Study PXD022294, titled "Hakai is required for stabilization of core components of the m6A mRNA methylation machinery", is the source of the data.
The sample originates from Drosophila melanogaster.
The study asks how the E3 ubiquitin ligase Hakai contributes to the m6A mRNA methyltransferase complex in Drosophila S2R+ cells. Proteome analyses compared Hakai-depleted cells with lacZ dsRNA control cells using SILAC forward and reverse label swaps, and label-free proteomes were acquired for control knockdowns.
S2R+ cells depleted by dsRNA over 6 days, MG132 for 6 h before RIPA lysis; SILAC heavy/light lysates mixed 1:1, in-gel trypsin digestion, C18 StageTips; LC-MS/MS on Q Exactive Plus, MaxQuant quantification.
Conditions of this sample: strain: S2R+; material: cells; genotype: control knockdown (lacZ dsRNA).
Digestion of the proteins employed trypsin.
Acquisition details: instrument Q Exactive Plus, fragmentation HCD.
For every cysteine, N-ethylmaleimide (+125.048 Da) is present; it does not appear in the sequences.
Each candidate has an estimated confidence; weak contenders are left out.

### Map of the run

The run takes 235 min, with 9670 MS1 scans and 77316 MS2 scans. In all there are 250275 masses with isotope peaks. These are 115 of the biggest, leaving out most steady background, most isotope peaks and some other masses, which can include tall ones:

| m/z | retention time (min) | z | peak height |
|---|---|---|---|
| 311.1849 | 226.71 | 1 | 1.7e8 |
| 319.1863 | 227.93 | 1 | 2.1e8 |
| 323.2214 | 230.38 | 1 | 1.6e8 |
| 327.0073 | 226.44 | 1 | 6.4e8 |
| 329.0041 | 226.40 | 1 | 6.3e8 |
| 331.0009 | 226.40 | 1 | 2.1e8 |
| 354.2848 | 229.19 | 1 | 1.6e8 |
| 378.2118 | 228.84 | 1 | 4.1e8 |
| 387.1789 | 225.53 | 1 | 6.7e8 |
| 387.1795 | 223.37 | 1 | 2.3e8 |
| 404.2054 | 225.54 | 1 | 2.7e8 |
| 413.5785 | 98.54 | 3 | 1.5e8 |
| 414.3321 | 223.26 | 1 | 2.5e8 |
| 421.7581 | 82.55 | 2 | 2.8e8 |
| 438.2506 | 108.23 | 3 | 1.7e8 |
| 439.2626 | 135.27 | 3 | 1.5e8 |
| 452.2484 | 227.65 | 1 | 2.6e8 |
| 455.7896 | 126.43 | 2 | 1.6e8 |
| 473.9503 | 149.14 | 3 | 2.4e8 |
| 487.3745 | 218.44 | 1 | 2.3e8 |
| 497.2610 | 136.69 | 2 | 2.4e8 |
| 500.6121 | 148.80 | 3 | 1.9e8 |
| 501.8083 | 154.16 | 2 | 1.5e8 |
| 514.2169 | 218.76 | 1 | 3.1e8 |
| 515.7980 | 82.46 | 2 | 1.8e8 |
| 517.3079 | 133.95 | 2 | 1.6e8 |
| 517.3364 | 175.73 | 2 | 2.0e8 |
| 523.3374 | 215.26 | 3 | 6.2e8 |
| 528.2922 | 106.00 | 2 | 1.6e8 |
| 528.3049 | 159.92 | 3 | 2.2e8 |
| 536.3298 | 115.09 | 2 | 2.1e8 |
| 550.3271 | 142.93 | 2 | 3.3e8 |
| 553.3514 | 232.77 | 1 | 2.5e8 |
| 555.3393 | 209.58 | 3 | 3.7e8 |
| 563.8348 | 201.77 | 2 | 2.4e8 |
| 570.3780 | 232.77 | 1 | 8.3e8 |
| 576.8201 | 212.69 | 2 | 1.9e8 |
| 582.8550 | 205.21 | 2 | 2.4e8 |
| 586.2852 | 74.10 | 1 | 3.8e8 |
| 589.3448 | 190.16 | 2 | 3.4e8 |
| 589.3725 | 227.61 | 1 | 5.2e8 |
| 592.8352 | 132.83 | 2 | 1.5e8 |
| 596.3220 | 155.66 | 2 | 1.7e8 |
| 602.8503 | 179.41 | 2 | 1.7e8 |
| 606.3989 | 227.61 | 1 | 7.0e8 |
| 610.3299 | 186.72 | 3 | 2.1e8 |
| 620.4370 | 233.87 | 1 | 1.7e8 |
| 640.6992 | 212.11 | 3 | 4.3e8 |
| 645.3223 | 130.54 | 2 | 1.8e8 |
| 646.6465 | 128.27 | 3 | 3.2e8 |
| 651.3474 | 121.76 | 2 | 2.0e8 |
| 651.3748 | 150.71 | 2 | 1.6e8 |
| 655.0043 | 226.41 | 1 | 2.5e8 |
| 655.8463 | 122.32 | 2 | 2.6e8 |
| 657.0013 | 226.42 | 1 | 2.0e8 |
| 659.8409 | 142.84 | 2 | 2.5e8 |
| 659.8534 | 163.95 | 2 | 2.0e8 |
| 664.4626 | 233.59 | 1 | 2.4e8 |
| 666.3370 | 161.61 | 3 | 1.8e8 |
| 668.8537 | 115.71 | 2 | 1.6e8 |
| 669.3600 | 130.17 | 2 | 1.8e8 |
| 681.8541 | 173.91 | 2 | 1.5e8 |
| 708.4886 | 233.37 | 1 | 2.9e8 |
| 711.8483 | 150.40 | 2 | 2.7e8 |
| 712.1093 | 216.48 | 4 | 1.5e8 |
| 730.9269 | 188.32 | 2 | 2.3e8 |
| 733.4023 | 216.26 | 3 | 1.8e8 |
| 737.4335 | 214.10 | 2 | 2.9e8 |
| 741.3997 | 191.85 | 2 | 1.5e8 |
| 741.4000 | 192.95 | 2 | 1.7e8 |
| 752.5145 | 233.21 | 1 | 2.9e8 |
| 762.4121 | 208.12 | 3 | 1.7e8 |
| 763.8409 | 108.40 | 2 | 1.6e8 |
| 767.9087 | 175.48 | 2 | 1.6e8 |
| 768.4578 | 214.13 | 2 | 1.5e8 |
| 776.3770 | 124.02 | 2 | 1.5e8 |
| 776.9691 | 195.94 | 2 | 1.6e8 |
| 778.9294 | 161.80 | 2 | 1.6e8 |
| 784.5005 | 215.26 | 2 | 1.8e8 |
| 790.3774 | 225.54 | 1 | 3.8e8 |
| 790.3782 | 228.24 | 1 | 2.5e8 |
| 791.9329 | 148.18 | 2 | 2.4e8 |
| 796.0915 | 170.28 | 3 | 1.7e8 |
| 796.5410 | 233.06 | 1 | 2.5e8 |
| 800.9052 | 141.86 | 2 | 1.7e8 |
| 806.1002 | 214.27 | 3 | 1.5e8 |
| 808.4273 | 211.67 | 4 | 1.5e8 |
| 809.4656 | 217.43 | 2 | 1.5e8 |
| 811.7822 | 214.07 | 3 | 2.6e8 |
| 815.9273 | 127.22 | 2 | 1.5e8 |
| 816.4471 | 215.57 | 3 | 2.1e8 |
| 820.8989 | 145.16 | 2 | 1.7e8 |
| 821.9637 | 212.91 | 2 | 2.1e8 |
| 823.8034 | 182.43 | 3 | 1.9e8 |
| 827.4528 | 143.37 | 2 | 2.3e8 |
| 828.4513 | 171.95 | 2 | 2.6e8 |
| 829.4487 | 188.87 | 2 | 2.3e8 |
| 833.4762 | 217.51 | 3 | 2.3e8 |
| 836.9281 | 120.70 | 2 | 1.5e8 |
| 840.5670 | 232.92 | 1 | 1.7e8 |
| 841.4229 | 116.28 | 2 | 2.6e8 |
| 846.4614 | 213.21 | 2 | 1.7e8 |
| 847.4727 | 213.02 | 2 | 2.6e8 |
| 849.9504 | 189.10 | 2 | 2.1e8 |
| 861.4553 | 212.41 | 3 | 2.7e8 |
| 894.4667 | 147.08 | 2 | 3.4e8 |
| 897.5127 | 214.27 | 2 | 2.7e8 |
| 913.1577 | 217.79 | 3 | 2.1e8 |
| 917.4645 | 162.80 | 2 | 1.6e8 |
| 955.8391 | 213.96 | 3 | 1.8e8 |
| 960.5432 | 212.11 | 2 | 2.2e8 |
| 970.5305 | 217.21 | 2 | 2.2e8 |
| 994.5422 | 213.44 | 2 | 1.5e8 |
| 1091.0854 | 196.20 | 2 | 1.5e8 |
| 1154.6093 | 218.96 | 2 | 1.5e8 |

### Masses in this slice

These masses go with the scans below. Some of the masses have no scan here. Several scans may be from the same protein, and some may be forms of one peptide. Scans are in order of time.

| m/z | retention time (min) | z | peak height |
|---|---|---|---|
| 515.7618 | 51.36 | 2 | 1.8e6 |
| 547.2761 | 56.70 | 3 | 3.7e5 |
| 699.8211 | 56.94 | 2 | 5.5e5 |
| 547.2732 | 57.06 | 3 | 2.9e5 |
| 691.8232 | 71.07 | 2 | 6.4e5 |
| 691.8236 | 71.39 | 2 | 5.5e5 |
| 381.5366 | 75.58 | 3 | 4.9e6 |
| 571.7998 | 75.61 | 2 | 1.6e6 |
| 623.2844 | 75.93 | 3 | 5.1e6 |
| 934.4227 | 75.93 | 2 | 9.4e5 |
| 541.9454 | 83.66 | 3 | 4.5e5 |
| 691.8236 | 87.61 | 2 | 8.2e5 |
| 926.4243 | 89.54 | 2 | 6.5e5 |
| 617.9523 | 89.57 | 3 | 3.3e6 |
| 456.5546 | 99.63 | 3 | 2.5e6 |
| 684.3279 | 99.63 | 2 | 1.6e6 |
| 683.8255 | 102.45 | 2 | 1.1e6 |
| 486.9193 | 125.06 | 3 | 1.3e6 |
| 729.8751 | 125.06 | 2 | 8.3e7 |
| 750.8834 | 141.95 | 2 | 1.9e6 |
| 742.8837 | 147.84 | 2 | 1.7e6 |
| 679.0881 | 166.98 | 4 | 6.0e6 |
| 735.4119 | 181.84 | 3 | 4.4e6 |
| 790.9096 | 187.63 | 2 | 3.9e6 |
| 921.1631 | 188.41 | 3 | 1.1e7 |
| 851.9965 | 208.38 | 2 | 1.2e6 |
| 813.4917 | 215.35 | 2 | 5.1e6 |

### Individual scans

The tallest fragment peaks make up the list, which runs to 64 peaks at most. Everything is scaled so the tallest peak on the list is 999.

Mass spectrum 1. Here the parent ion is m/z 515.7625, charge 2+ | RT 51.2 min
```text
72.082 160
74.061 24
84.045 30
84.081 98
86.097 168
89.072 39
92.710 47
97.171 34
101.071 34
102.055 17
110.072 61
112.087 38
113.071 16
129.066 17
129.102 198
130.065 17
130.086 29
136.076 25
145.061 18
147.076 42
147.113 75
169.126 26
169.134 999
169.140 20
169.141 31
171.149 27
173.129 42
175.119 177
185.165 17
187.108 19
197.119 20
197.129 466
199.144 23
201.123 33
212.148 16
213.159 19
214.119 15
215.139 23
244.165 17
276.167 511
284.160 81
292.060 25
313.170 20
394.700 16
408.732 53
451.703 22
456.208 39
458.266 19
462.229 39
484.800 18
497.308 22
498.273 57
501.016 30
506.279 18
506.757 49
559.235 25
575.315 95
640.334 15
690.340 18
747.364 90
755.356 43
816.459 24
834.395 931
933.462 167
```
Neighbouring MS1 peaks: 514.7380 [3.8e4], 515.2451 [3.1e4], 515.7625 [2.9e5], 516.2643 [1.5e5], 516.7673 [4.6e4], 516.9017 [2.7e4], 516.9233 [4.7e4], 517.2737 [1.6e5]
Matched peaks: 175.119 y1; 276.167 y2; 462.229 y4; 575.315 y5; 690.340 y6; 747.364 y7; 834.395 y8; 933.462 y9; 197.129 b2; 284.160 b3; 456.208 b5; 640.334 b7; 755.356 b8; 169.134 a2; 506.757 precursor-H2O 2+; 145.061 internal-SG; 187.108 internal-VS; 72.082 V immonium; 74.061 T immonium; 86.097 L/I immonium; 112.087 R-NH3 immonium
Assignment: PVSGDLADTR
Confidence in the match: very high
Source protein: Splicing factor 3B subunit 3 (Sf3b3, Q9W0M7)

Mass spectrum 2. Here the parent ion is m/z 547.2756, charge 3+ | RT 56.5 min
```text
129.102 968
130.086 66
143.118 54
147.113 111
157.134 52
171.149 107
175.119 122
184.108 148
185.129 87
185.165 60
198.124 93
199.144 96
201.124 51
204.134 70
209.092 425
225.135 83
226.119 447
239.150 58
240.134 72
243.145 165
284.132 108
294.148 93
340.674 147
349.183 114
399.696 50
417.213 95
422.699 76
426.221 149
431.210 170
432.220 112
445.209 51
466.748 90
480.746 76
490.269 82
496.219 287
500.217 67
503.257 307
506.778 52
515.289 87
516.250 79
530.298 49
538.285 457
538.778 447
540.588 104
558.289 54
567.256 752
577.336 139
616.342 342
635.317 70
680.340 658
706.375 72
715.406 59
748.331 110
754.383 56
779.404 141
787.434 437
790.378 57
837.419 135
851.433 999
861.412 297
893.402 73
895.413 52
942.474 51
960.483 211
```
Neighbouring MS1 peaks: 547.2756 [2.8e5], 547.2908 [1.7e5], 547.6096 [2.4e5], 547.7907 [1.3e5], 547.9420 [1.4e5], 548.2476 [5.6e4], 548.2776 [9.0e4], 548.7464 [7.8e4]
Matched peaks: 175.119 y1; 349.183 y3; 496.219 y4; 567.256 y5; 284.132 y5 2+; 680.340 y6; 340.674 y6 2+; 779.404 y7; 790.378 b7; 861.412 b8; 431.210 b8 2+; 960.483 b9; 480.746 b9 2+; 432.220 y4-CH4SO; 503.257 y5-CH4SO; 616.342 y6-CH4SO; 715.406 y7-CH4SO; 417.213 y8-NH3 2+; 422.699 b8-NH3 2+; 942.474 b9-H2O
Assignment: IKM[Oxidation]QGSEAVLAM[Oxidation]SSR
Confidence in the match: very high
Source protein: Splicing factor 3B subunit 3 (Sf3b3, Q9W0M7)

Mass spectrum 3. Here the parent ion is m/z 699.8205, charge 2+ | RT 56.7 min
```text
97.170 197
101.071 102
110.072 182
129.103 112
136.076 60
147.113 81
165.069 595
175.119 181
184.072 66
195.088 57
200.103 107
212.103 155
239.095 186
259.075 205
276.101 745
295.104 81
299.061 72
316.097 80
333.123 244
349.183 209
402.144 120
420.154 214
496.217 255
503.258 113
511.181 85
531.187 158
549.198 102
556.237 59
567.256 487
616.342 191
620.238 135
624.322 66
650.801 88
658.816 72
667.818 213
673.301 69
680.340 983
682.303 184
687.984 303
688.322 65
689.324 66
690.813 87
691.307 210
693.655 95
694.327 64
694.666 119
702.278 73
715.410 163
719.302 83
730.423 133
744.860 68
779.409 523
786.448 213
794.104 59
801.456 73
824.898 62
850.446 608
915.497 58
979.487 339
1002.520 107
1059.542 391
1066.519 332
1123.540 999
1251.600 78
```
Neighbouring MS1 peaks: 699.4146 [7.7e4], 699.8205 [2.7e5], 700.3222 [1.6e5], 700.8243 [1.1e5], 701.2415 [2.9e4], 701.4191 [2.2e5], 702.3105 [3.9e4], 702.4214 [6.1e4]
Compared with scan 2, the neutral mass is about 241.18 Da lighter. The peaks in common include that scan's y1, y3, y4, y5, y6 and y7. Shifted by that mass: scan 2's b7 to 549.198 (b5 here), b8 to 620.238 (b6 here), b9 to 719.302 (b7 here).
Matched peaks: 175.119 y1; 349.183 y3; 496.217 y4; 567.256 y5; 680.340 y6; 779.409 y7; 850.446 y8; 979.487 y9; 1066.519 y10; 1123.540 y11; 1251.600 y12; 276.101 b2; 333.123 b3; 420.154 b4; 549.198 b5; 620.238 b6; 719.302 b7; 503.258 y5-CH4SO; 616.342 y6-CH4SO; 715.410 y7-CH4SO; 786.448 y8-CH4SO; 1002.520 y10-CH4SO; 1059.542 y11-CH4SO; 212.103 b2-CH4SO; 259.075 b2-NH3; 316.097 b3-NH3; 402.144 b4-H2O; 531.187 b5-H2O; 556.237 b6-CH4SO; 702.278 b7-NH3; 667.818 precursor-CH4SO 2+; 690.813 precursor-H2O 2+; 691.307 precursor-NH3 2+; 101.071 Q immonium
Assignment: M[Oxidation]QGSEAVLAM[Oxidation]SSR
Confidence in the match: very high
Source protein: Splicing factor 3B subunit 3 (Sf3b3, Q9W0M7)

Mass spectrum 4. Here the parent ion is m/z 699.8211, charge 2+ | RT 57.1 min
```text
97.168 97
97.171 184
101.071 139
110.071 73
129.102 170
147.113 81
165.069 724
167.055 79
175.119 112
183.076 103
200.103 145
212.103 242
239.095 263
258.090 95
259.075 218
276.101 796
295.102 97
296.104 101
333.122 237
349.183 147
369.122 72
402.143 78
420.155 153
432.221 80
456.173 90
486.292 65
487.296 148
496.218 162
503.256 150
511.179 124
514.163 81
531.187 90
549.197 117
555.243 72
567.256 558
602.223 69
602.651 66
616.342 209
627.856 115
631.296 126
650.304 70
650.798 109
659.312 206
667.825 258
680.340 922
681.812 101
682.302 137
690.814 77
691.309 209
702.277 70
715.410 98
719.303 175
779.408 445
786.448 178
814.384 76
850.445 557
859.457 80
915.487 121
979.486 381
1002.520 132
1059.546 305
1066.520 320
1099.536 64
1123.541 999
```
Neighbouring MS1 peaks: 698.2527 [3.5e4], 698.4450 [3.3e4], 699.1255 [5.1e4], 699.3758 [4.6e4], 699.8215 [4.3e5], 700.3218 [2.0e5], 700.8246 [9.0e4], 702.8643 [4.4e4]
The same precursor as scan 3 and at about the same time. Shared peaks include scan 3's y4, y5, y6, y7, y8, y9, y10 and y11.
Matched peaks: 175.119 y1; 349.183 y3; 496.218 y4; 567.256 y5; 680.340 y6; 779.408 y7; 850.445 y8; 979.486 y9; 1066.520 y10; 1123.541 y11; 276.101 b2; 333.122 b3; 420.155 b4; 549.197 b5; 719.303 b7; 432.221 y4-CH4SO; 503.256 y5-CH4SO; 616.342 y6-CH4SO; 715.410 y7-CH4SO; 786.448 y8-CH4SO; 915.487 y9-CH4SO; 1002.520 y10-CH4SO; 1059.546 y11-CH4SO; 212.103 b2-CH4SO; 258.090 b2-H2O; 259.075 b2-NH3; 402.143 b4-H2O; 531.187 b5-H2O; 602.223 b6-H2O; 702.277 b7-NH3; 814.384 b8-H2O; 667.825 precursor-CH4SO 2+; 690.814 precursor-H2O 2+; 691.309 precursor-NH3 2+; 101.071 Q immonium
Assignment: M[Oxidation]QGSEAVLAM[Oxidation]SSR
Confidence in the match: very high
Source protein: Splicing factor 3B subunit 3 (Sf3b3, Q9W0M7)

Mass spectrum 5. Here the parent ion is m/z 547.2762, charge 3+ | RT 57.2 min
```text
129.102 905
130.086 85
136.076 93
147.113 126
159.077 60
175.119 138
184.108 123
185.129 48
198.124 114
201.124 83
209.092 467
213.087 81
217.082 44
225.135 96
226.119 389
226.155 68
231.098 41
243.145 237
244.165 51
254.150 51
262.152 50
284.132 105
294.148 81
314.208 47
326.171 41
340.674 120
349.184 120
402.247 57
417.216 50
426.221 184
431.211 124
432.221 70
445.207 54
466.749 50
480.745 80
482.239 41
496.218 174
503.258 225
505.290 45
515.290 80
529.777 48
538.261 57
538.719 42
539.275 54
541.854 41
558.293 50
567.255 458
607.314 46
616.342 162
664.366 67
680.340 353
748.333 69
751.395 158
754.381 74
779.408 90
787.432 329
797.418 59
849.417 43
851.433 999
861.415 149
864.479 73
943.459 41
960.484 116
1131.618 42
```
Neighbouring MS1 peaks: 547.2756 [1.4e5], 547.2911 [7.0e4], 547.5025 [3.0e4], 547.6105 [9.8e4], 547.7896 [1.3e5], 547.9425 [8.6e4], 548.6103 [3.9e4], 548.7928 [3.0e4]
The same precursor as scan 2. The peaks in common include that scan's y1, y3, y4, y5, y5 2+, y6, y6 2+ and y7.
Matched peaks: 175.119 y1; 262.152 y2; 349.184 y3; 496.218 y4; 567.255 y5; 284.132 y5 2+; 680.340 y6; 340.674 y6 2+; 779.408 y7; 861.415 b8; 431.211 b8 2+; 960.484 b9; 480.745 b9 2+; 432.221 y4-CH4SO; 503.258 y5-CH4SO; 616.342 y6-CH4SO; 417.216 y8-NH3 2+; 797.418 b8-CH4SO; 943.459 b9-NH3
Assignment: IKM[Oxidation]QGSEAVLAM[Oxidation]SSR
Confidence in the match: very high
Source protein: Splicing factor 3B subunit 3 (Sf3b3, Q9W0M7)

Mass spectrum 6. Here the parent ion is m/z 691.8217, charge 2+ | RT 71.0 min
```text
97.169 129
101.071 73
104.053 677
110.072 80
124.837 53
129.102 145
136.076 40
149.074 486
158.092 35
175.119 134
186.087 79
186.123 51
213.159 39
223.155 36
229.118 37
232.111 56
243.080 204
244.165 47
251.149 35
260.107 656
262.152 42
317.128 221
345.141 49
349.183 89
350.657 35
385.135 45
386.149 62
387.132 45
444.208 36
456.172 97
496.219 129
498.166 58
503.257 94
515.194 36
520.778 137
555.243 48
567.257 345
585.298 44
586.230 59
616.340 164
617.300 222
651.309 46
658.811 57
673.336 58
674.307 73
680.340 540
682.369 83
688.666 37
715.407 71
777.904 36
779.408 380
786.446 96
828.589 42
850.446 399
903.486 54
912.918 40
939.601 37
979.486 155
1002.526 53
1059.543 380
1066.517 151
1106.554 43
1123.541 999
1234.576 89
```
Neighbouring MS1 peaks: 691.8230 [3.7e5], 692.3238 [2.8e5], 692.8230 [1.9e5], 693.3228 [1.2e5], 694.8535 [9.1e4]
Relative to scan 3, the neutral mass is about 16.00 Da lighter. Shared peaks include scan 3's y4, y5, y6, y7, y8, y9, y10 and y11. Shifted by that mass: that scan's b2 to 260.107, b3 to 317.128.
Matched peaks: 175.119 y1; 262.152 y2; 349.183 y3; 496.219 y4; 567.257 y5; 680.340 y6; 779.408 y7; 850.446 y8; 979.486 y9; 1066.517 y10; 1123.541 y11; 260.107 b2; 317.128 b3; 158.092 y1-NH3; 503.257 y5-CH4SO; 616.340 y6-CH4SO; 715.407 y7-CH4SO; 786.446 y8-CH4SO; 1002.526 y10-CH4SO; 1059.543 y11-CH4SO; 1234.576 y12-NH3; 617.300 y12-H2O 2+; 243.080 b2-NH3; 386.149 b4-H2O; 387.132 b4-NH3; 515.194 b5-H2O; 586.230 b6-H2O; 232.111 a2; 186.087 internal-QG; 213.159 internal-VL; 345.141 internal-GSEA; 101.071 Q immonium; 104.053 M immonium
Assignment: MQGSEAVLAM[Oxidation]SSR
Confidence in the match: very high
Source protein: Splicing factor 3B subunit 3 (Sf3b3, Q9W0M7)

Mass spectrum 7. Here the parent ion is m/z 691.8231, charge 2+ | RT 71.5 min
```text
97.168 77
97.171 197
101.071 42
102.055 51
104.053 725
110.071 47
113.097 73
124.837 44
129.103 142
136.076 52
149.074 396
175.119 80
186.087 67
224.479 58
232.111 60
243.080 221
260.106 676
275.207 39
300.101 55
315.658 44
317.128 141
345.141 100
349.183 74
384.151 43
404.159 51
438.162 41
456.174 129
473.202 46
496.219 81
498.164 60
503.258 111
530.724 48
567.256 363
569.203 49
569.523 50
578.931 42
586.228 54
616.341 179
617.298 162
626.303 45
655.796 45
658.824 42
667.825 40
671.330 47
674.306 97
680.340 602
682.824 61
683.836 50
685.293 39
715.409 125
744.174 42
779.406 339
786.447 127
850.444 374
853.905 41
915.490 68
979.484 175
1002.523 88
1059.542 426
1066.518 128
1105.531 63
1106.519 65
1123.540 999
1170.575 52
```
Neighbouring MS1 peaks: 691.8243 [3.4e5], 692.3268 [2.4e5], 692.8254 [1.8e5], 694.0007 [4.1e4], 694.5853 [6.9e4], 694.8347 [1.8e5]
Same precursor as scan 6 and at about the same time. Shared peaks include scan 6's y4, y5, y6, y7, y8, y9, y10 and y11.
Matched peaks: 175.119 y1; 349.183 y3; 496.219 y4; 567.256 y5; 680.340 y6; 779.406 y7; 850.444 y8; 979.484 y9; 1066.518 y10; 1123.540 y11; 626.303 y12 2+; 260.106 b2; 317.128 b3; 404.159 b4; 503.258 y5-CH4SO; 616.341 y6-CH4SO; 715.409 y7-CH4SO; 786.447 y8-CH4SO; 915.490 y9-CH4SO; 1002.523 y10-CH4SO; 1059.542 y11-CH4SO; 1105.531 y11-H2O; 1106.519 y11-NH3; 617.298 y12-H2O 2+; 243.080 b2-NH3; 300.101 b3-NH3; 586.228 b6-H2O; 685.293 b7-H2O; 232.111 a2; 682.824 precursor-H2O 2+; 186.087 internal-QG; 345.141 internal-GSEA; 101.071 Q immonium; 102.055 E immonium; 104.053 M immonium
Assignment: MQGSEAVLAM[Oxidation]SSR
Confidence in the match: very high
Source protein: Splicing factor 3B subunit 3 (Sf3b3, Q9W0M7)

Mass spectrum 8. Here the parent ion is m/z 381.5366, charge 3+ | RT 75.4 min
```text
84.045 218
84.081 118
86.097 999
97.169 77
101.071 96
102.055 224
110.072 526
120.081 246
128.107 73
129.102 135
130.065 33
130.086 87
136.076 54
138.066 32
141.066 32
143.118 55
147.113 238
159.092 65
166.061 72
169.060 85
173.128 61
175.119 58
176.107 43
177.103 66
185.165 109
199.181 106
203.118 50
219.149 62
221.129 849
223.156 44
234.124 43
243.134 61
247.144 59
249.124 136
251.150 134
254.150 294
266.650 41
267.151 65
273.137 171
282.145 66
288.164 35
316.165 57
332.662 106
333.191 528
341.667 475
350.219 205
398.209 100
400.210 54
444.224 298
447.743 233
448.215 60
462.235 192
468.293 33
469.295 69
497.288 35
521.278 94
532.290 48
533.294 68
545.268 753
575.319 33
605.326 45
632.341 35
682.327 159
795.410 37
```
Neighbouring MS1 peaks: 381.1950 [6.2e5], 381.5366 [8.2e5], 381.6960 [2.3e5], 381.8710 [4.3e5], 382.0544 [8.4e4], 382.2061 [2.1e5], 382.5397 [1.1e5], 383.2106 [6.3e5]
Matched peaks: 175.119 y1; 333.191 y3; 448.215 y4; 545.268 y5; 273.137 y5 2+; 682.327 y6; 341.667 y6 2+; 795.410 y7; 398.209 y7 2+; 447.743 y8 2+; 521.278 y9 2+; 249.124 b2; 316.165 y3-NH3; 332.662 y6-H2O 2+; 221.129 a2; 219.149 internal-FV-CO; 223.156 internal-IH-CO; 247.144 internal-FV; 251.150 internal-IH; 350.219 internal-VIH; 497.288 internal-FVIH; 86.097 L/I immonium; 110.072 H immonium; 120.081 F immonium
Assignment: TFVIHPDTGR
Confidence in the match: very high
Source protein: Splicing factor 3B subunit 3 (Sf3b3, Q9W0M7)

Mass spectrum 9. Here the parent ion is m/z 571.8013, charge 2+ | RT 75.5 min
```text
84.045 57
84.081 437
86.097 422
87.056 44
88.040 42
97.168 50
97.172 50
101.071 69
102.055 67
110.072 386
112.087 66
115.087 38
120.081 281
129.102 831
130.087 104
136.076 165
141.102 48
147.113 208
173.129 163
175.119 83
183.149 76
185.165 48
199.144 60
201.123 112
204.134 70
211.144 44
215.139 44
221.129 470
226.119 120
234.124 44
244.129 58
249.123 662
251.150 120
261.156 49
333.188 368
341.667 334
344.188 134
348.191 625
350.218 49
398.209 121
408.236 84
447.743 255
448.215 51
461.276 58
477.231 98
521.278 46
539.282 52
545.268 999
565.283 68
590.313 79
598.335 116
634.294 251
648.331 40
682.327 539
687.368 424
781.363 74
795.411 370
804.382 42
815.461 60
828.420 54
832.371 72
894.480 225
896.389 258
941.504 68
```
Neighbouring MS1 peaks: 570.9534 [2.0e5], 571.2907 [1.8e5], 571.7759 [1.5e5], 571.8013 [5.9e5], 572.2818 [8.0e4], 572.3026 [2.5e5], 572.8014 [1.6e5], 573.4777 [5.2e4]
Same neutral mass as scan 8, in a different charge state and at about the same time. The peaks in common include that scan's y4, y5, y6, y6 2+, y7, y7 2+, y8 2+ and y9 2+.
Matched peaks: 175.119 y1; 333.188 y3; 448.215 y4; 545.268 y5; 682.327 y6; 341.667 y6 2+; 795.411 y7; 398.209 y7 2+; 894.480 y8; 447.743 y8 2+; 521.278 y9 2+; 249.123 b2; 348.191 b3; 461.276 b4; 598.335 b5; 221.129 a2; 251.150 internal-IH; 350.218 internal-VIH; 86.097 L/I immonium; 88.040 D immonium; 110.072 H immonium; 112.087 R-NH3 immonium; 120.081 F immonium
Assignment: TFVIHPDTGR
Confidence in the match: very high
Source protein: Splicing factor 3B subunit 3 (Sf3b3, Q9W0M7)
Probably co-isolated: RFSQDFDKPIESGGK [z=3] - 147.113 y1; 204.134 y2; 261.156 y3; 477.231 y5; 590.313 y6; 634.294 b5; 687.368 y7; 781.363 b6; 815.461 y8; 896.389 b7

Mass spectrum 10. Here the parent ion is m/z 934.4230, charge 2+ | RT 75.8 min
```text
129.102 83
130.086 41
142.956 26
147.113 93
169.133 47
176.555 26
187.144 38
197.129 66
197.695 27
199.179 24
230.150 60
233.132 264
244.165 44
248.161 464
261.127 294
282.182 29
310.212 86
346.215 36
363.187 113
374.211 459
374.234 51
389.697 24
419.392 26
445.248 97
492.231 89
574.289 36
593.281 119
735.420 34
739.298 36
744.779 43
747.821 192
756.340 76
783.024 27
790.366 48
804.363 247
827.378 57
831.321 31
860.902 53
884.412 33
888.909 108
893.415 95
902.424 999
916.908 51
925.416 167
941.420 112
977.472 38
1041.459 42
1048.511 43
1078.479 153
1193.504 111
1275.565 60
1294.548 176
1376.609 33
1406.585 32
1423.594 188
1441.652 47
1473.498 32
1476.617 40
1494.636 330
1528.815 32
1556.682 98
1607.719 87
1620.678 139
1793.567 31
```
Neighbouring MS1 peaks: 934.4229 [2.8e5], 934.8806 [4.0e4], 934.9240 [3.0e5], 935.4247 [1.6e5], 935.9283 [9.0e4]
Matched peaks: 147.113 y1; 248.161 y2; 363.187 y3; 492.231 y4; 593.281 y5; 756.340 y6; 827.378 y7; 941.420 y8; 1078.479 y9; 1193.504 y10; 1294.548 y11; 1423.594 y12; 1494.636 y13; 747.821 y13 2+; 1607.719 y14; 804.363 y14 2+; 860.902 y15 2+; 261.127 b2; 374.211 b3; 445.248 b4; 574.289 b5; 790.366 b7; 1041.459 b9; 1275.565 b11; 1376.609 b12; 1620.678 b14; 129.102 y1-H2O; 130.086 y1-NH3; 230.150 y2-H2O; 1476.617 y13-H2O; 197.129 b2-CH4SO; 310.212 b3-CH4SO; 977.472 b9-CH4SO; 1048.511 b10-CH4SO; 1441.652 b13-CH4SO; 1556.682 b14-CH4SO; 233.132 a2; 346.215 a3; 902.424 precursor-CH4SO 2+; 925.416 precursor-H2O 2+
Assignment: M[Oxidation]LIAETDHNAYTEDTK
Confidence in the match: very high
Source protein: Splicing factor 3B subunit 3 (Sf3b3, Q9W0M7)

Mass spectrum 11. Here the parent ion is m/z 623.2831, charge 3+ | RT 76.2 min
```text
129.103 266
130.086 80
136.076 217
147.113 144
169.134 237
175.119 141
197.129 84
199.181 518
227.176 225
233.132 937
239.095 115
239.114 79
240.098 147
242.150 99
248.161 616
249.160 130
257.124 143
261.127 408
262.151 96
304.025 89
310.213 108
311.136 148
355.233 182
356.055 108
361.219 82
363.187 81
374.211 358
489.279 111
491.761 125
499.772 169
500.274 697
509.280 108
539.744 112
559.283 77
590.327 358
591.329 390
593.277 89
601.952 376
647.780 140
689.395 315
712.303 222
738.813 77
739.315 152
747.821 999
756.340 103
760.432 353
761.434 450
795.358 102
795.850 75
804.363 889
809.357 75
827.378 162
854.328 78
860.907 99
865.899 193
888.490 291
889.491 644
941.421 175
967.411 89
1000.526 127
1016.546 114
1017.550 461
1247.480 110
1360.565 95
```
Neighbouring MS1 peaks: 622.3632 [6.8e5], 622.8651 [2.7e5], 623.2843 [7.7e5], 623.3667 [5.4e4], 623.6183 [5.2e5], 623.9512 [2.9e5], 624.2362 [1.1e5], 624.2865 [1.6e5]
Same neutral mass as scan 10, at another charge and at about the same time. Recurring here: that scan's y3, y5, y6, y7, y8, y13 2+, y14 2+ and y15 2+.
Matched peaks: 147.113 y1; 248.161 y2; 363.187 y3; 593.277 y5; 756.340 y6; 827.378 y7; 941.421 y8; 539.744 y9 2+; 647.780 y11 2+; 712.303 y12 2+; 747.821 y13 2+; 804.363 y14 2+; 860.907 y15 2+; 261.127 b2; 374.211 b3; 129.103 y1-H2O; 130.086 y1-NH3; 739.315 y6-NH3; 738.813 y13-H2O 2+; 795.358 y14-H2O 2+; 795.850 y14-NH3 2+; 197.129 b2-CH4SO; 310.213 b3-CH4SO; 233.132 a2; 601.952 precursor-CH4SO 3+; 199.181 internal-LI-CO; 227.176 internal-LI; 136.076 Y immonium
Assignment: M[Oxidation]LIAETDHNAYTEDTK
Confidence in the match: very high
Source protein: Splicing factor 3B subunit 3 (Sf3b3, Q9W0M7)

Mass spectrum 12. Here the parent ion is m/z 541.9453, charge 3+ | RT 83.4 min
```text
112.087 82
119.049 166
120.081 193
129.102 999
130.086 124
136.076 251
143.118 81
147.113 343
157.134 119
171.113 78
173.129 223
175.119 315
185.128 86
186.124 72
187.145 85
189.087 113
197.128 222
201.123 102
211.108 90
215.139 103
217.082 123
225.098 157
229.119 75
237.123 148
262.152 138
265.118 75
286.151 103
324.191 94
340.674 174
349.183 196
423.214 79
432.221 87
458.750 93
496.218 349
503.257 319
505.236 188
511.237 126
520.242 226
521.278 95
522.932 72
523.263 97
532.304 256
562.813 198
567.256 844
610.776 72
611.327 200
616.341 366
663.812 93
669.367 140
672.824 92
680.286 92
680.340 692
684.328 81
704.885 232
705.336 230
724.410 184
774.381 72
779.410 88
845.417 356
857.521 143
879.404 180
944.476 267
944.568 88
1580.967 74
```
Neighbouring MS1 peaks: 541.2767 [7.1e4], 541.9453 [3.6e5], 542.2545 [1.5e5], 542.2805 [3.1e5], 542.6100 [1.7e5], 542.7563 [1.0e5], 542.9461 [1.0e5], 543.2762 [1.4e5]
Against scan 2, the neutral mass is about 15.99 Da lighter. Recurring here: scan 2's y1, y3, y4, y5, y6, y6 2+ and y7. Shifted by that mass, divided by the ion's charge: that scan's b7 to 774.381, b8 to 845.417, b8 2+ to 423.214.
Matched peaks: 175.119 y1; 262.152 y2; 349.183 y3; 496.218 y4; 567.256 y5; 680.340 y6; 340.674 y6 2+; 779.410 y7; 774.381 b7; 845.417 b8; 423.214 b8 2+; 432.221 y4-CH4SO; 503.257 y5-CH4SO; 616.341 y6-CH4SO; 112.087 R-NH3 immonium
Assignment: IKMQGSEAVLAM[Oxidation]SSR
Confidence in the match: very high
Source protein: Splicing factor 3B subunit 3 (Sf3b3, Q9W0M7)

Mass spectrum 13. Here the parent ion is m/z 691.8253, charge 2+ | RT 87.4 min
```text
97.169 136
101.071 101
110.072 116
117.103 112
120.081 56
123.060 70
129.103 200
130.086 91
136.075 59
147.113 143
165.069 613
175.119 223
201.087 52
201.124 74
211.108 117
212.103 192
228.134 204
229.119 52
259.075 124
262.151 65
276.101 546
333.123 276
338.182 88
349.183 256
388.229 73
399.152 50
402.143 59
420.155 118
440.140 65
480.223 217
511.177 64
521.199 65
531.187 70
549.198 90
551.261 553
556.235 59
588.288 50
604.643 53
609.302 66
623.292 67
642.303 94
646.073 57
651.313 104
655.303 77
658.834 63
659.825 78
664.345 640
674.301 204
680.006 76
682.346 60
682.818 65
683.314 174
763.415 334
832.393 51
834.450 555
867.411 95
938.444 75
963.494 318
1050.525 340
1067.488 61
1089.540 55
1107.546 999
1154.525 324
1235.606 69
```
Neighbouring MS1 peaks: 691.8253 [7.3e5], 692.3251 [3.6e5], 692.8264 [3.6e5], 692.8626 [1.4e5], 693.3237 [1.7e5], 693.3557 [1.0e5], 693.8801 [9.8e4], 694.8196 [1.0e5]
The same precursor as scan 6, but 16 min later. A modification may sit on another residue here, which would move the fragments between the two sites. Recurring here: scan 6's y1, y2 and y3.
Matched peaks: 175.119 y1; 262.151 y2; 349.183 y3; 480.223 y4; 551.261 y5; 664.345 y6; 763.415 y7; 834.450 y8; 963.494 y9; 1050.525 y10; 1107.546 y11; 1235.606 y12; 276.101 b2; 333.123 b3; 420.155 b4; 549.198 b5; 832.393 b8; 1089.540 y11-H2O; 609.302 y12-H2O 2+; 212.103 b2-CH4SO; 259.075 b2-NH3; 402.143 b4-H2O; 531.187 b5-H2O; 556.235 b6-CH4SO; 655.303 b7-CH4SO; 521.199 a5; 659.825 precursor-CH4SO 2+; 682.818 precursor-H2O 2+; 683.314 precursor-NH3 2+; 201.087 internal-EA; 101.071 Q immonium
Assignment: M[Oxidation]QGSEAVLAMSSR
Confidence in the match: very high
Source protein: Splicing factor 3B subunit 3 (Sf3b3, Q9W0M7)

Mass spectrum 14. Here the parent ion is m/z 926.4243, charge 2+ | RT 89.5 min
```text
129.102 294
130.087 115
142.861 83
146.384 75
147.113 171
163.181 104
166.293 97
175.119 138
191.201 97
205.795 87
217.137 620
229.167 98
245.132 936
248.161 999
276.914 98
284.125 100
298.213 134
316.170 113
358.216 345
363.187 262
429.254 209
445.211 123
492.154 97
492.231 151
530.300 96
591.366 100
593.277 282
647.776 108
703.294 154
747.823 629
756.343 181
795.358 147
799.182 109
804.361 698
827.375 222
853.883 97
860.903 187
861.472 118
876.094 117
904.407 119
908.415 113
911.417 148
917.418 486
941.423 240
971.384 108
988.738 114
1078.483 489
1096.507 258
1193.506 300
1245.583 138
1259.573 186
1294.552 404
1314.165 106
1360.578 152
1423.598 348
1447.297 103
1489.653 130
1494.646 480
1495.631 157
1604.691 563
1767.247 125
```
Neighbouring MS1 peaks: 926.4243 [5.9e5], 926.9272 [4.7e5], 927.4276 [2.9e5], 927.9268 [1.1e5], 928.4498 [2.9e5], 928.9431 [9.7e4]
Against scan 11, the neutral mass is about 15.99 Da lighter. Shared peaks include scan 11's y5, y6, y7, y8, y11 2+, y13 2+, y14 2+ and y15 2+. Shifted by that mass: scan 11's b2 to 245.132, b3 to 358.216.
Matched peaks: 147.113 y1; 248.161 y2; 363.187 y3; 492.231 y4; 593.277 y5; 756.343 y6; 827.375 y7; 941.423 y8; 1078.483 y9; 1193.506 y10; 1294.552 y11; 647.776 y11 2+; 1423.598 y12; 1494.646 y13; 747.823 y13 2+; 804.361 y14 2+; 860.903 y15 2+; 245.132 b2; 358.216 b3; 429.254 b4; 1096.507 b10; 1259.573 b11; 1489.653 b13; 1604.691 b14; 129.102 y1-H2O; 130.087 y1-NH3; 703.294 y12-H2O 2+; 795.358 y14-H2O 2+; 217.137 a2; 917.418 precursor-H2O 2+; 298.213 internal-LIA
Assignment: MLIAETDHNAYTEDTK
Confidence in the match: very high
Source protein: Splicing factor 3B subunit 3 (Sf3b3, Q9W0M7)

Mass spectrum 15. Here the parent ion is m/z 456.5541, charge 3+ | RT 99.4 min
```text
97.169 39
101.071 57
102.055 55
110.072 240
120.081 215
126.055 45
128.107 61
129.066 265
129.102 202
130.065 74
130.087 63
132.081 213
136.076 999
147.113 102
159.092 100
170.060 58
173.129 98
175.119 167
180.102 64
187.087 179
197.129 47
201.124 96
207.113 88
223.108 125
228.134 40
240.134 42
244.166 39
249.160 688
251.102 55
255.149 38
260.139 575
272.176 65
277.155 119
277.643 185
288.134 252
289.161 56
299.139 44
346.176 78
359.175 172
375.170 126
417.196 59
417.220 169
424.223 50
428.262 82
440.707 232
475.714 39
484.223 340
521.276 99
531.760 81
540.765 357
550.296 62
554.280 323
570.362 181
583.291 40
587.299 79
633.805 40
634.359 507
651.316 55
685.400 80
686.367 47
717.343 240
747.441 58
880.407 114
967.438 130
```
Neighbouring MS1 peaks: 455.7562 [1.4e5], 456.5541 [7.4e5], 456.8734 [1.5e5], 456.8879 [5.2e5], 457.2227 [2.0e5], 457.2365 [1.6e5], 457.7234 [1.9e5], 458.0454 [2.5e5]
Matched peaks: 175.119 y1; 289.161 y2; 417.220 y3; 554.280 y4; 277.643 y4 2+; 717.343 y5; 359.175 y5 2+; 880.407 y6; 440.707 y6 2+; 967.438 y7; 484.223 y7 2+; 540.765 y8 2+; 633.805 y9 2+; 288.134 b2; 651.316 b5; 475.714 y7-NH3 2+; 531.760 y8-H2O 2+; 260.139 a2; 173.129 internal-LS-CO; 201.124 internal-LS; 223.108 internal-SY-CO; 251.102 internal-SY; 101.071 Q immonium; 110.072 H immonium; 136.076 Y immonium; 159.092 W immonium
Assignment: TWLSYYHQNR
Confidence in the match: very high
Source protein: Splicing factor 3B subunit 3 (Sf3b3, Q9W0M7)

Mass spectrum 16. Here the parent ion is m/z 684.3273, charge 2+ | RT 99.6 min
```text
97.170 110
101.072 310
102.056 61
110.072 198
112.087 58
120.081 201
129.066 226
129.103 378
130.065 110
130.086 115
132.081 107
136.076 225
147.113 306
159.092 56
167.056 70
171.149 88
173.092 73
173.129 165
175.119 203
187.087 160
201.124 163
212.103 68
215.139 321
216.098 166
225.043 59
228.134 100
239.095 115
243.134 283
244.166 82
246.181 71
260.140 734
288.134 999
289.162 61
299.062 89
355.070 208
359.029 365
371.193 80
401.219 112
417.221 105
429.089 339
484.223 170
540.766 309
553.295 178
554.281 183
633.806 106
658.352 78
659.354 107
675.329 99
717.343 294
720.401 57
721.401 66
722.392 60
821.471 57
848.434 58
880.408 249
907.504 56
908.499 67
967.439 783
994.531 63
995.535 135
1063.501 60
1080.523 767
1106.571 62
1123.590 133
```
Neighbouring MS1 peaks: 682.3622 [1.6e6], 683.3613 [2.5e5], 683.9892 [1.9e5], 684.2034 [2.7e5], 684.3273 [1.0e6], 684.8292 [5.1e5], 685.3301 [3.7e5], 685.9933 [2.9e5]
The same neutral mass as scan 15, in a different charge state and at about the same time. The peaks in common include that scan's y3, y4, y5, y6, y7, y7 2+, y8 2+ and y9 2+.
Matched peaks: 175.119 y1; 289.162 y2; 417.221 y3; 554.281 y4; 717.343 y5; 880.408 y6; 967.439 y7; 484.223 y7 2+; 1080.523 y8; 540.766 y8 2+; 633.806 y9 2+; 288.134 b2; 401.219 b3; 1063.501 y8-NH3; 260.140 a2; 675.329 precursor-H2O 2+; 173.129 internal-LS-CO; 201.124 internal-LS; 101.072 Q immonium; 110.072 H immonium; 112.087 R-NH3 immonium; 136.076 Y immonium; 159.092 W immonium
Assignment: TWLSYYHQNR
Confidence in the match: very high
Source protein: Splicing factor 3B subunit 3 (Sf3b3, Q9W0M7)

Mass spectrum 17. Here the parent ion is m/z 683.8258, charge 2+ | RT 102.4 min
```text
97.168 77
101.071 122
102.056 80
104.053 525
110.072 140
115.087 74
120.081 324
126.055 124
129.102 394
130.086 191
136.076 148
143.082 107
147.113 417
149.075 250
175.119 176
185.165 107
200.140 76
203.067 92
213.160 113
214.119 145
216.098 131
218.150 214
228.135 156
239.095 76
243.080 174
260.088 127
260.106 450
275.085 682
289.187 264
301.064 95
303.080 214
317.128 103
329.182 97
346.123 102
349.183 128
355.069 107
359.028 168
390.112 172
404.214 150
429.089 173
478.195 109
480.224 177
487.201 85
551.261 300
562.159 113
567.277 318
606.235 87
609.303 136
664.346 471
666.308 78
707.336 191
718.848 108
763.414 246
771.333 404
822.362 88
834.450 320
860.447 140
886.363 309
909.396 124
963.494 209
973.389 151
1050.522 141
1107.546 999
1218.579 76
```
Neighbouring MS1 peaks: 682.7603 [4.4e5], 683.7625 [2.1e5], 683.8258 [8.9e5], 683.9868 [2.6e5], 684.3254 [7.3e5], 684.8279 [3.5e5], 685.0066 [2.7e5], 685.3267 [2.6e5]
Relative to scan 6, this peptide measures about 15.99 Da lighter. The peaks in common include that scan's b2, b3, y1 and y3. Shifted by that mass: that scan's y4 to 480.224, y5 to 551.261, y6 to 664.346, y7 to 763.414, y8 to 834.450.
Matched peaks: 175.119 y1; 349.183 y3; 480.224 y4; 551.261 y5; 664.346 y6; 763.414 y7; 834.450 y8; 963.494 y9; 1050.522 y10; 1107.546 y11; 260.106 b2; 317.128 b3; 1218.579 y12-NH3; 609.303 y12-H2O 2+; 243.080 b2-NH3; 101.071 Q immonium; 102.056 E immonium; 104.053 M immonium
Assignment: MQGSEAVLAMSSR
Confidence in the match: very high
Source protein: Splicing factor 3B subunit 3 (Sf3b3, Q9W0M7)

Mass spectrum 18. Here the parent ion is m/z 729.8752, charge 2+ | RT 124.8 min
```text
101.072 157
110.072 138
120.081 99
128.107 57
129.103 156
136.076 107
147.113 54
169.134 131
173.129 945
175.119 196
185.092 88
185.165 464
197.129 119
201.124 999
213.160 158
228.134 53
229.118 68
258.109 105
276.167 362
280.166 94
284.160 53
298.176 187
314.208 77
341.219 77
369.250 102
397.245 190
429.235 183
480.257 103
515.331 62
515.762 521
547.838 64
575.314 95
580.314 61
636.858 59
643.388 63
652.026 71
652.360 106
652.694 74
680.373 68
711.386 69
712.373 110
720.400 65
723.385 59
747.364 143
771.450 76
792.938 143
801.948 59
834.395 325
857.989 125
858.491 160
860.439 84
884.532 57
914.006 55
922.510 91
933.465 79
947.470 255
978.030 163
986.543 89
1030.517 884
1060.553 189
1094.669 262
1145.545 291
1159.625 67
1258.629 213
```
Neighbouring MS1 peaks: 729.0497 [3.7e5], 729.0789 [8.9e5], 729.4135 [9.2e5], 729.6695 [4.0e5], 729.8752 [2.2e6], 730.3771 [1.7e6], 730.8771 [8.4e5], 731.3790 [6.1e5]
Relative to scan 1, this peptide measures about 428.23 Da heavier. Recurring here: scan 1's y1, y2, y5, y7, y8 and y9.
Matched peaks: 175.119 y1; 276.167 y2; 575.314 y5; 747.364 y7; 834.395 y8; 933.465 y9; 1030.517 y10; 515.762 y10 2+; 1145.545 y11; 1258.629 y12; 201.124 b2; 314.208 b3; 429.235 b4; 173.129 a2; 169.134 internal-PV-CO; 185.165 internal-VL-CO; 197.129 internal-PV; 213.160 internal-VL; 229.118 internal-LD; 284.160 internal-PVS
Assignment: TVLDPVSGDLADTR
Confidence in the match: very high
Source protein: Splicing factor 3B subunit 3 (Sf3b3, Q9W0M7)

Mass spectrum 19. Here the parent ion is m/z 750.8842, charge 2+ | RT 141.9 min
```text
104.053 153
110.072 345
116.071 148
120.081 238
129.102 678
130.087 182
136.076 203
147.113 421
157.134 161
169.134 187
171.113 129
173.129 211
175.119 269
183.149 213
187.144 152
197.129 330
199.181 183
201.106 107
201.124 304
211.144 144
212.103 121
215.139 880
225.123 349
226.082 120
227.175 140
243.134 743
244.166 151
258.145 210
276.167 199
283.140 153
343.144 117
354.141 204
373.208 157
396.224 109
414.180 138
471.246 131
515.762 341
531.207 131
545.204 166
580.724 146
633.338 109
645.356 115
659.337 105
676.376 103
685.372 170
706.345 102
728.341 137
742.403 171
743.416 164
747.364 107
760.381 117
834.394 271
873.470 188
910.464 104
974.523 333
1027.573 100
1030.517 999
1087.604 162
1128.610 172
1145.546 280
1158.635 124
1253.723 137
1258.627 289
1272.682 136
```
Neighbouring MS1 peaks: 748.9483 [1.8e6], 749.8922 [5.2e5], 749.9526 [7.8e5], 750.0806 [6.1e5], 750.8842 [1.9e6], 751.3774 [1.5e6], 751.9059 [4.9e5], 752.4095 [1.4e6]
Against scan 18, this peptide measures about 42.02 Da heavier. Recurring here: that scan's y1, y2, y7, y8, y10, y10 2+, y11 and y12. Moved by the same mass: that scan's b2 to 243.134, b4 to 471.246.
Matched peaks: 175.119 y1; 276.167 y2; 747.364 y7; 834.394 y8; 1030.517 y10; 515.762 y10 2+; 1145.546 y11; 1258.627 y12; 243.134 b2; 471.246 b4; 225.123 b2-H2O; 116.071 a1; 215.139 a2
Assignment: [Acetyl]-TVLDPVSGDLADTR
Confidence in the match: moderate
Source protein: Splicing factor 3B subunit 3 (Sf3b3, Q9W0M7), if the peptide is right
Probably co-isolated: MPNALTLDLEQQK [z=2] - 147.113 y1; 343.144 b3; 414.180 b4; 645.356 y5; 760.381 y6; 873.470 y7; 1087.604 y9; 1158.635 y10; 1272.682 y11

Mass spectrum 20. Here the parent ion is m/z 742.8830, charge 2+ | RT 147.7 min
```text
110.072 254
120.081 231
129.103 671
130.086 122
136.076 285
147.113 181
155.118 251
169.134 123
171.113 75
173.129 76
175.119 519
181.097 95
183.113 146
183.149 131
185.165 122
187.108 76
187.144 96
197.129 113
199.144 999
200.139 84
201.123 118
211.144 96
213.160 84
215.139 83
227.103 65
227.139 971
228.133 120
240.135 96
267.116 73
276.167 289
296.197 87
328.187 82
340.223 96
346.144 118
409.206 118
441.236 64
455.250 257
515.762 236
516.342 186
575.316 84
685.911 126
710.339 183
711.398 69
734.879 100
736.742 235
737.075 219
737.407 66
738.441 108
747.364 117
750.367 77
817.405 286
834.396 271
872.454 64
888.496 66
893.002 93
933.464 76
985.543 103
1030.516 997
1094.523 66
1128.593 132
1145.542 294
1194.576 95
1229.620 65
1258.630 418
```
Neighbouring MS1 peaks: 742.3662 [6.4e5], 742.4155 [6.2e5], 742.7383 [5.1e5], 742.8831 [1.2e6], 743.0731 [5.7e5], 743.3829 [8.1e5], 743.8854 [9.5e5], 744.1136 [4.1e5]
Against scan 18, the neutral mass is about 26.02 Da heavier. Shared peaks include scan 18's y5, y7, y8, y9, y10, y10 2+, y11 and y12. Moved by the same mass: that scan's b2 to 227.139, b3 to 340.223, b4 to 455.250.
Matched peaks: 175.119 y1; 276.167 y2; 575.316 y5; 747.364 y7; 834.396 y8; 933.464 y9; 1030.516 y10; 515.762 y10 2+; 1145.542 y11; 1258.630 y12; 227.139 b2; 340.223 b3; 455.250 b4; 199.144 a2; 169.134 internal-PV-CO; 185.165 internal-VL-CO; 187.108 internal-VS; 197.129 internal-PV; 213.160 internal-VL; 328.187 internal-VLD
Assignment: [Delta:H(2)C(2)]-TVLDPVSGDLADTR
Confidence in the match: moderate
Source protein: Splicing factor 3B subunit 3 (Sf3b3, Q9W0M7), if the peptide is right

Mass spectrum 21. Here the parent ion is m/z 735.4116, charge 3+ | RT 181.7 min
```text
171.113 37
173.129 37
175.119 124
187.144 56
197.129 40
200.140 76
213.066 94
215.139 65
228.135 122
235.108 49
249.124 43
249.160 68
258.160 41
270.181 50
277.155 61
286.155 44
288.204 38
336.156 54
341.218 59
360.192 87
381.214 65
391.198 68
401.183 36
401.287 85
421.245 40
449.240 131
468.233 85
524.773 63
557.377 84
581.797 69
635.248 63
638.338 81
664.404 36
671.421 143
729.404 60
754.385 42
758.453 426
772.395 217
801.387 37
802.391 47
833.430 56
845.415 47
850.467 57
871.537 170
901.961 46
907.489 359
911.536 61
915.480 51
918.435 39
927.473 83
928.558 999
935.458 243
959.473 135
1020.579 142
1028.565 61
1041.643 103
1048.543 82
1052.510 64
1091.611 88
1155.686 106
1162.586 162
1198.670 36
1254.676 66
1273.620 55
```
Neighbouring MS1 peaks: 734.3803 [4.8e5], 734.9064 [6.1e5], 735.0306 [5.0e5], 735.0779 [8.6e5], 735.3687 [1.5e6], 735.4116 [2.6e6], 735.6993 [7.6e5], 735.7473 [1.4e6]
Matched peaks: 175.119 y1; 288.204 y2; 401.287 y3; 557.377 y5; 671.421 y6; 758.453 y7; 871.537 y8; 928.558 y9; 1041.643 y10; 1155.686 y11; 772.395 b8; 935.458 b9; 468.233 b9 2+; 1048.543 b10; 524.773 b10 2+; 1162.586 b11; 581.797 b11 2+; 638.338 b12 2+; 911.536 y9-NH3; 754.385 b8-H2O; 918.435 b9-NH3; 729.404 precursor-NH3 3+; 171.113 internal-IG; 187.144 internal-TI-CO; 197.129 internal-TI-H2O; 200.140 internal-LN-CO; 215.139 internal-TI; 228.135 internal-LN; 249.160 internal-IY-CO; 270.181 internal-GVL; 277.155 internal-IY; 341.218 internal-LNI; 391.198 internal-YLN
Assignment: SGNNKGTIYLNIGLSNGVLLR at M+1
Confidence in the match: very high
Source protein: Splicing factor 3B subunit 3 (Sf3b3, Q9W0M7)

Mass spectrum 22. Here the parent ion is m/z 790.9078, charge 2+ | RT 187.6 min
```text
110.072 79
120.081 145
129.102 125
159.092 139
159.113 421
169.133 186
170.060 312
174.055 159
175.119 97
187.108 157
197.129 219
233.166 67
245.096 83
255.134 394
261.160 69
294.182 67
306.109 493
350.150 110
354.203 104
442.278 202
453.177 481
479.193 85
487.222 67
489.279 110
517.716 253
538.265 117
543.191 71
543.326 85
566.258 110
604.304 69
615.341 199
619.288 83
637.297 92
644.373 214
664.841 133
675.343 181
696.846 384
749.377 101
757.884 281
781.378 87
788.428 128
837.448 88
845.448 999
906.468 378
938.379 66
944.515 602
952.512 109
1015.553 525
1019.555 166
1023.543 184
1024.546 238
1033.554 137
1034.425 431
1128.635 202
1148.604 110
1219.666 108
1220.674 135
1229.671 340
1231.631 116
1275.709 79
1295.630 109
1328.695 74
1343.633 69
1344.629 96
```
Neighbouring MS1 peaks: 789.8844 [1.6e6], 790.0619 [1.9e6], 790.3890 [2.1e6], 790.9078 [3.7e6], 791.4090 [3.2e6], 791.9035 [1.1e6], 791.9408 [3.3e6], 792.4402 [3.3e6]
Matched peaks: 175.119 y1; 489.279 y4; 604.304 y5; 675.343 y6; 788.428 y7; 845.448 y8; 944.515 y9; 1015.553 y10; 1128.635 y11; 1275.709 y12; 306.109 b2; 453.177 b3; 566.258 b4; 637.297 b5; 906.468 b8; 619.288 b5-H2O; 538.265 a4; 120.081 F immonium; 159.092 W immonium
Assignment: SW[Dioxidation]FLAVGLADNTVR
Confidence in the match: high
Source protein: Splicing factor 3B subunit 3 (Sf3b3, Q9W0M7)

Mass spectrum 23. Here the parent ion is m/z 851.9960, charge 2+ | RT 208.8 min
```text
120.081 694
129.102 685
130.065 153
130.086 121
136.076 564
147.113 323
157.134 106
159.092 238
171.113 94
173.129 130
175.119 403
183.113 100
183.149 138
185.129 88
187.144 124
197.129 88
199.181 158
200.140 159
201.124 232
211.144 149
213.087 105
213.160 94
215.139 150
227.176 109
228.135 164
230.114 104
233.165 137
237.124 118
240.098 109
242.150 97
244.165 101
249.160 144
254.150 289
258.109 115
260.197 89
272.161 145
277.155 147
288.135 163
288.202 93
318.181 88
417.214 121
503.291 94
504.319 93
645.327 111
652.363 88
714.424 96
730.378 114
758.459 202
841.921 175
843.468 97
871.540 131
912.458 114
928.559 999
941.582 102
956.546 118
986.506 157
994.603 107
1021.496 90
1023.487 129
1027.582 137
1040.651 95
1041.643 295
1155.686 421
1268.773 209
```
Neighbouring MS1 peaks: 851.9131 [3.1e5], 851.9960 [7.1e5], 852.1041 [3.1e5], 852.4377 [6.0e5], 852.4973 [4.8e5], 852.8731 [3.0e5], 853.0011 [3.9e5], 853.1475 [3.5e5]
Matched peaks: 175.119 y1; 288.202 y2; 758.459 y7; 871.540 y8; 928.559 y9; 1041.643 y10; 1155.686 y11; 1268.773 y12; 272.161 b3; 254.150 b3-H2O; 417.214 b4-H2O; 645.327 b6-NH3; 244.165 a3; 136.076 Y immonium
Assignment: GTIYLNIGLSNGVLLR
Confidence in the match: high
Source protein: Splicing factor 3B subunit 3 (Sf3b3, Q9W0M7)

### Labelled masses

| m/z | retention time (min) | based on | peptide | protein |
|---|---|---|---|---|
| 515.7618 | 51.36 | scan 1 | PVSGDLADTR | Sf3b3 |
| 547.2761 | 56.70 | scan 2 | IKM[Oxidation]QGSEAVLAM[Oxidation]SSR | Sf3b3 |
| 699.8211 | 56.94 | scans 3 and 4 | M[Oxidation]QGSEAVLAM[Oxidation]SSR | Sf3b3 |
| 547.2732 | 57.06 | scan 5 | IKM[Oxidation]QGSEAVLAM[Oxidation]SSR | Sf3b3 |
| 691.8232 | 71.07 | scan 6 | MQGSEAVLAM[Oxidation]SSR | Sf3b3 |
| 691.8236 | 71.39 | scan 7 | MQGSEAVLAM[Oxidation]SSR | Sf3b3 |
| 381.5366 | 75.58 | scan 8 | TFVIHPDTGR | Sf3b3 |
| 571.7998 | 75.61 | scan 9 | TFVIHPDTGR | Sf3b3 |
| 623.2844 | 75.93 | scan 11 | M[Oxidation]LIAETDHNAYTEDTK | Sf3b3 |
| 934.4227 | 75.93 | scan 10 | M[Oxidation]LIAETDHNAYTEDTK | Sf3b3 |
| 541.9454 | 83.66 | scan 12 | IKMQGSEAVLAM[Oxidation]SSR | Sf3b3 |
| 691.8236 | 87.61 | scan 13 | M[Oxidation]QGSEAVLAMSSR | Sf3b3 |
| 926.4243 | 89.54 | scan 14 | MLIAETDHNAYTEDTK | Sf3b3 |
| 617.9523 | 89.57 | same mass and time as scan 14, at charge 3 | MLIAETDHNAYTEDTK | Sf3b3 |
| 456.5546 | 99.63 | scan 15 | TWLSYYHQNR | Sf3b3 |
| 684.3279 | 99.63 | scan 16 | TWLSYYHQNR | Sf3b3 |
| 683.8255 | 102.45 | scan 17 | MQGSEAVLAMSSR | Sf3b3 |
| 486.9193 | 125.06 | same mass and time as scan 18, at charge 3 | TVLDPVSGDLADTR | Sf3b3 |
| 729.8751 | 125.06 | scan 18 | TVLDPVSGDLADTR | Sf3b3 |
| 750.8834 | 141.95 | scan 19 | [Acetyl]-TVLDPVSGDLADTR (uncertain) | Sf3b3, if the peptide is right |
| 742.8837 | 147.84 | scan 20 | [Delta:H(2)C(2)]-TVLDPVSGDLADTR (uncertain) | Sf3b3, if the peptide is right |
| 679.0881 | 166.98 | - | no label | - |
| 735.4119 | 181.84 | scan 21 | SGNNKGTIYLNIGLSNGVLLR at M+1 | Sf3b3 |
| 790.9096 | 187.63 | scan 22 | SW[Dioxidation]FLAVGLADNTVR | Sf3b3 |
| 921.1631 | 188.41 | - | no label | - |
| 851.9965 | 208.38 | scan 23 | GTIYLNIGLSNGVLLR | Sf3b3 |
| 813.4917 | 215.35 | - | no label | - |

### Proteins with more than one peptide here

- Scans 1, 2, 3, 4, 5, 6, 7, 8, 9, 10, 11, 12, 13, 14, 15, 16, 17, 18, 21, 22 and 23: 10 peptides of Splicing factor 3B subunit 3 (Sf3b3, Q9W0M7). These scans cover residues 602-615, 665-699, 713-737 and 796-821 of its 1227 residues. Scans 19 and 20 may belong here too.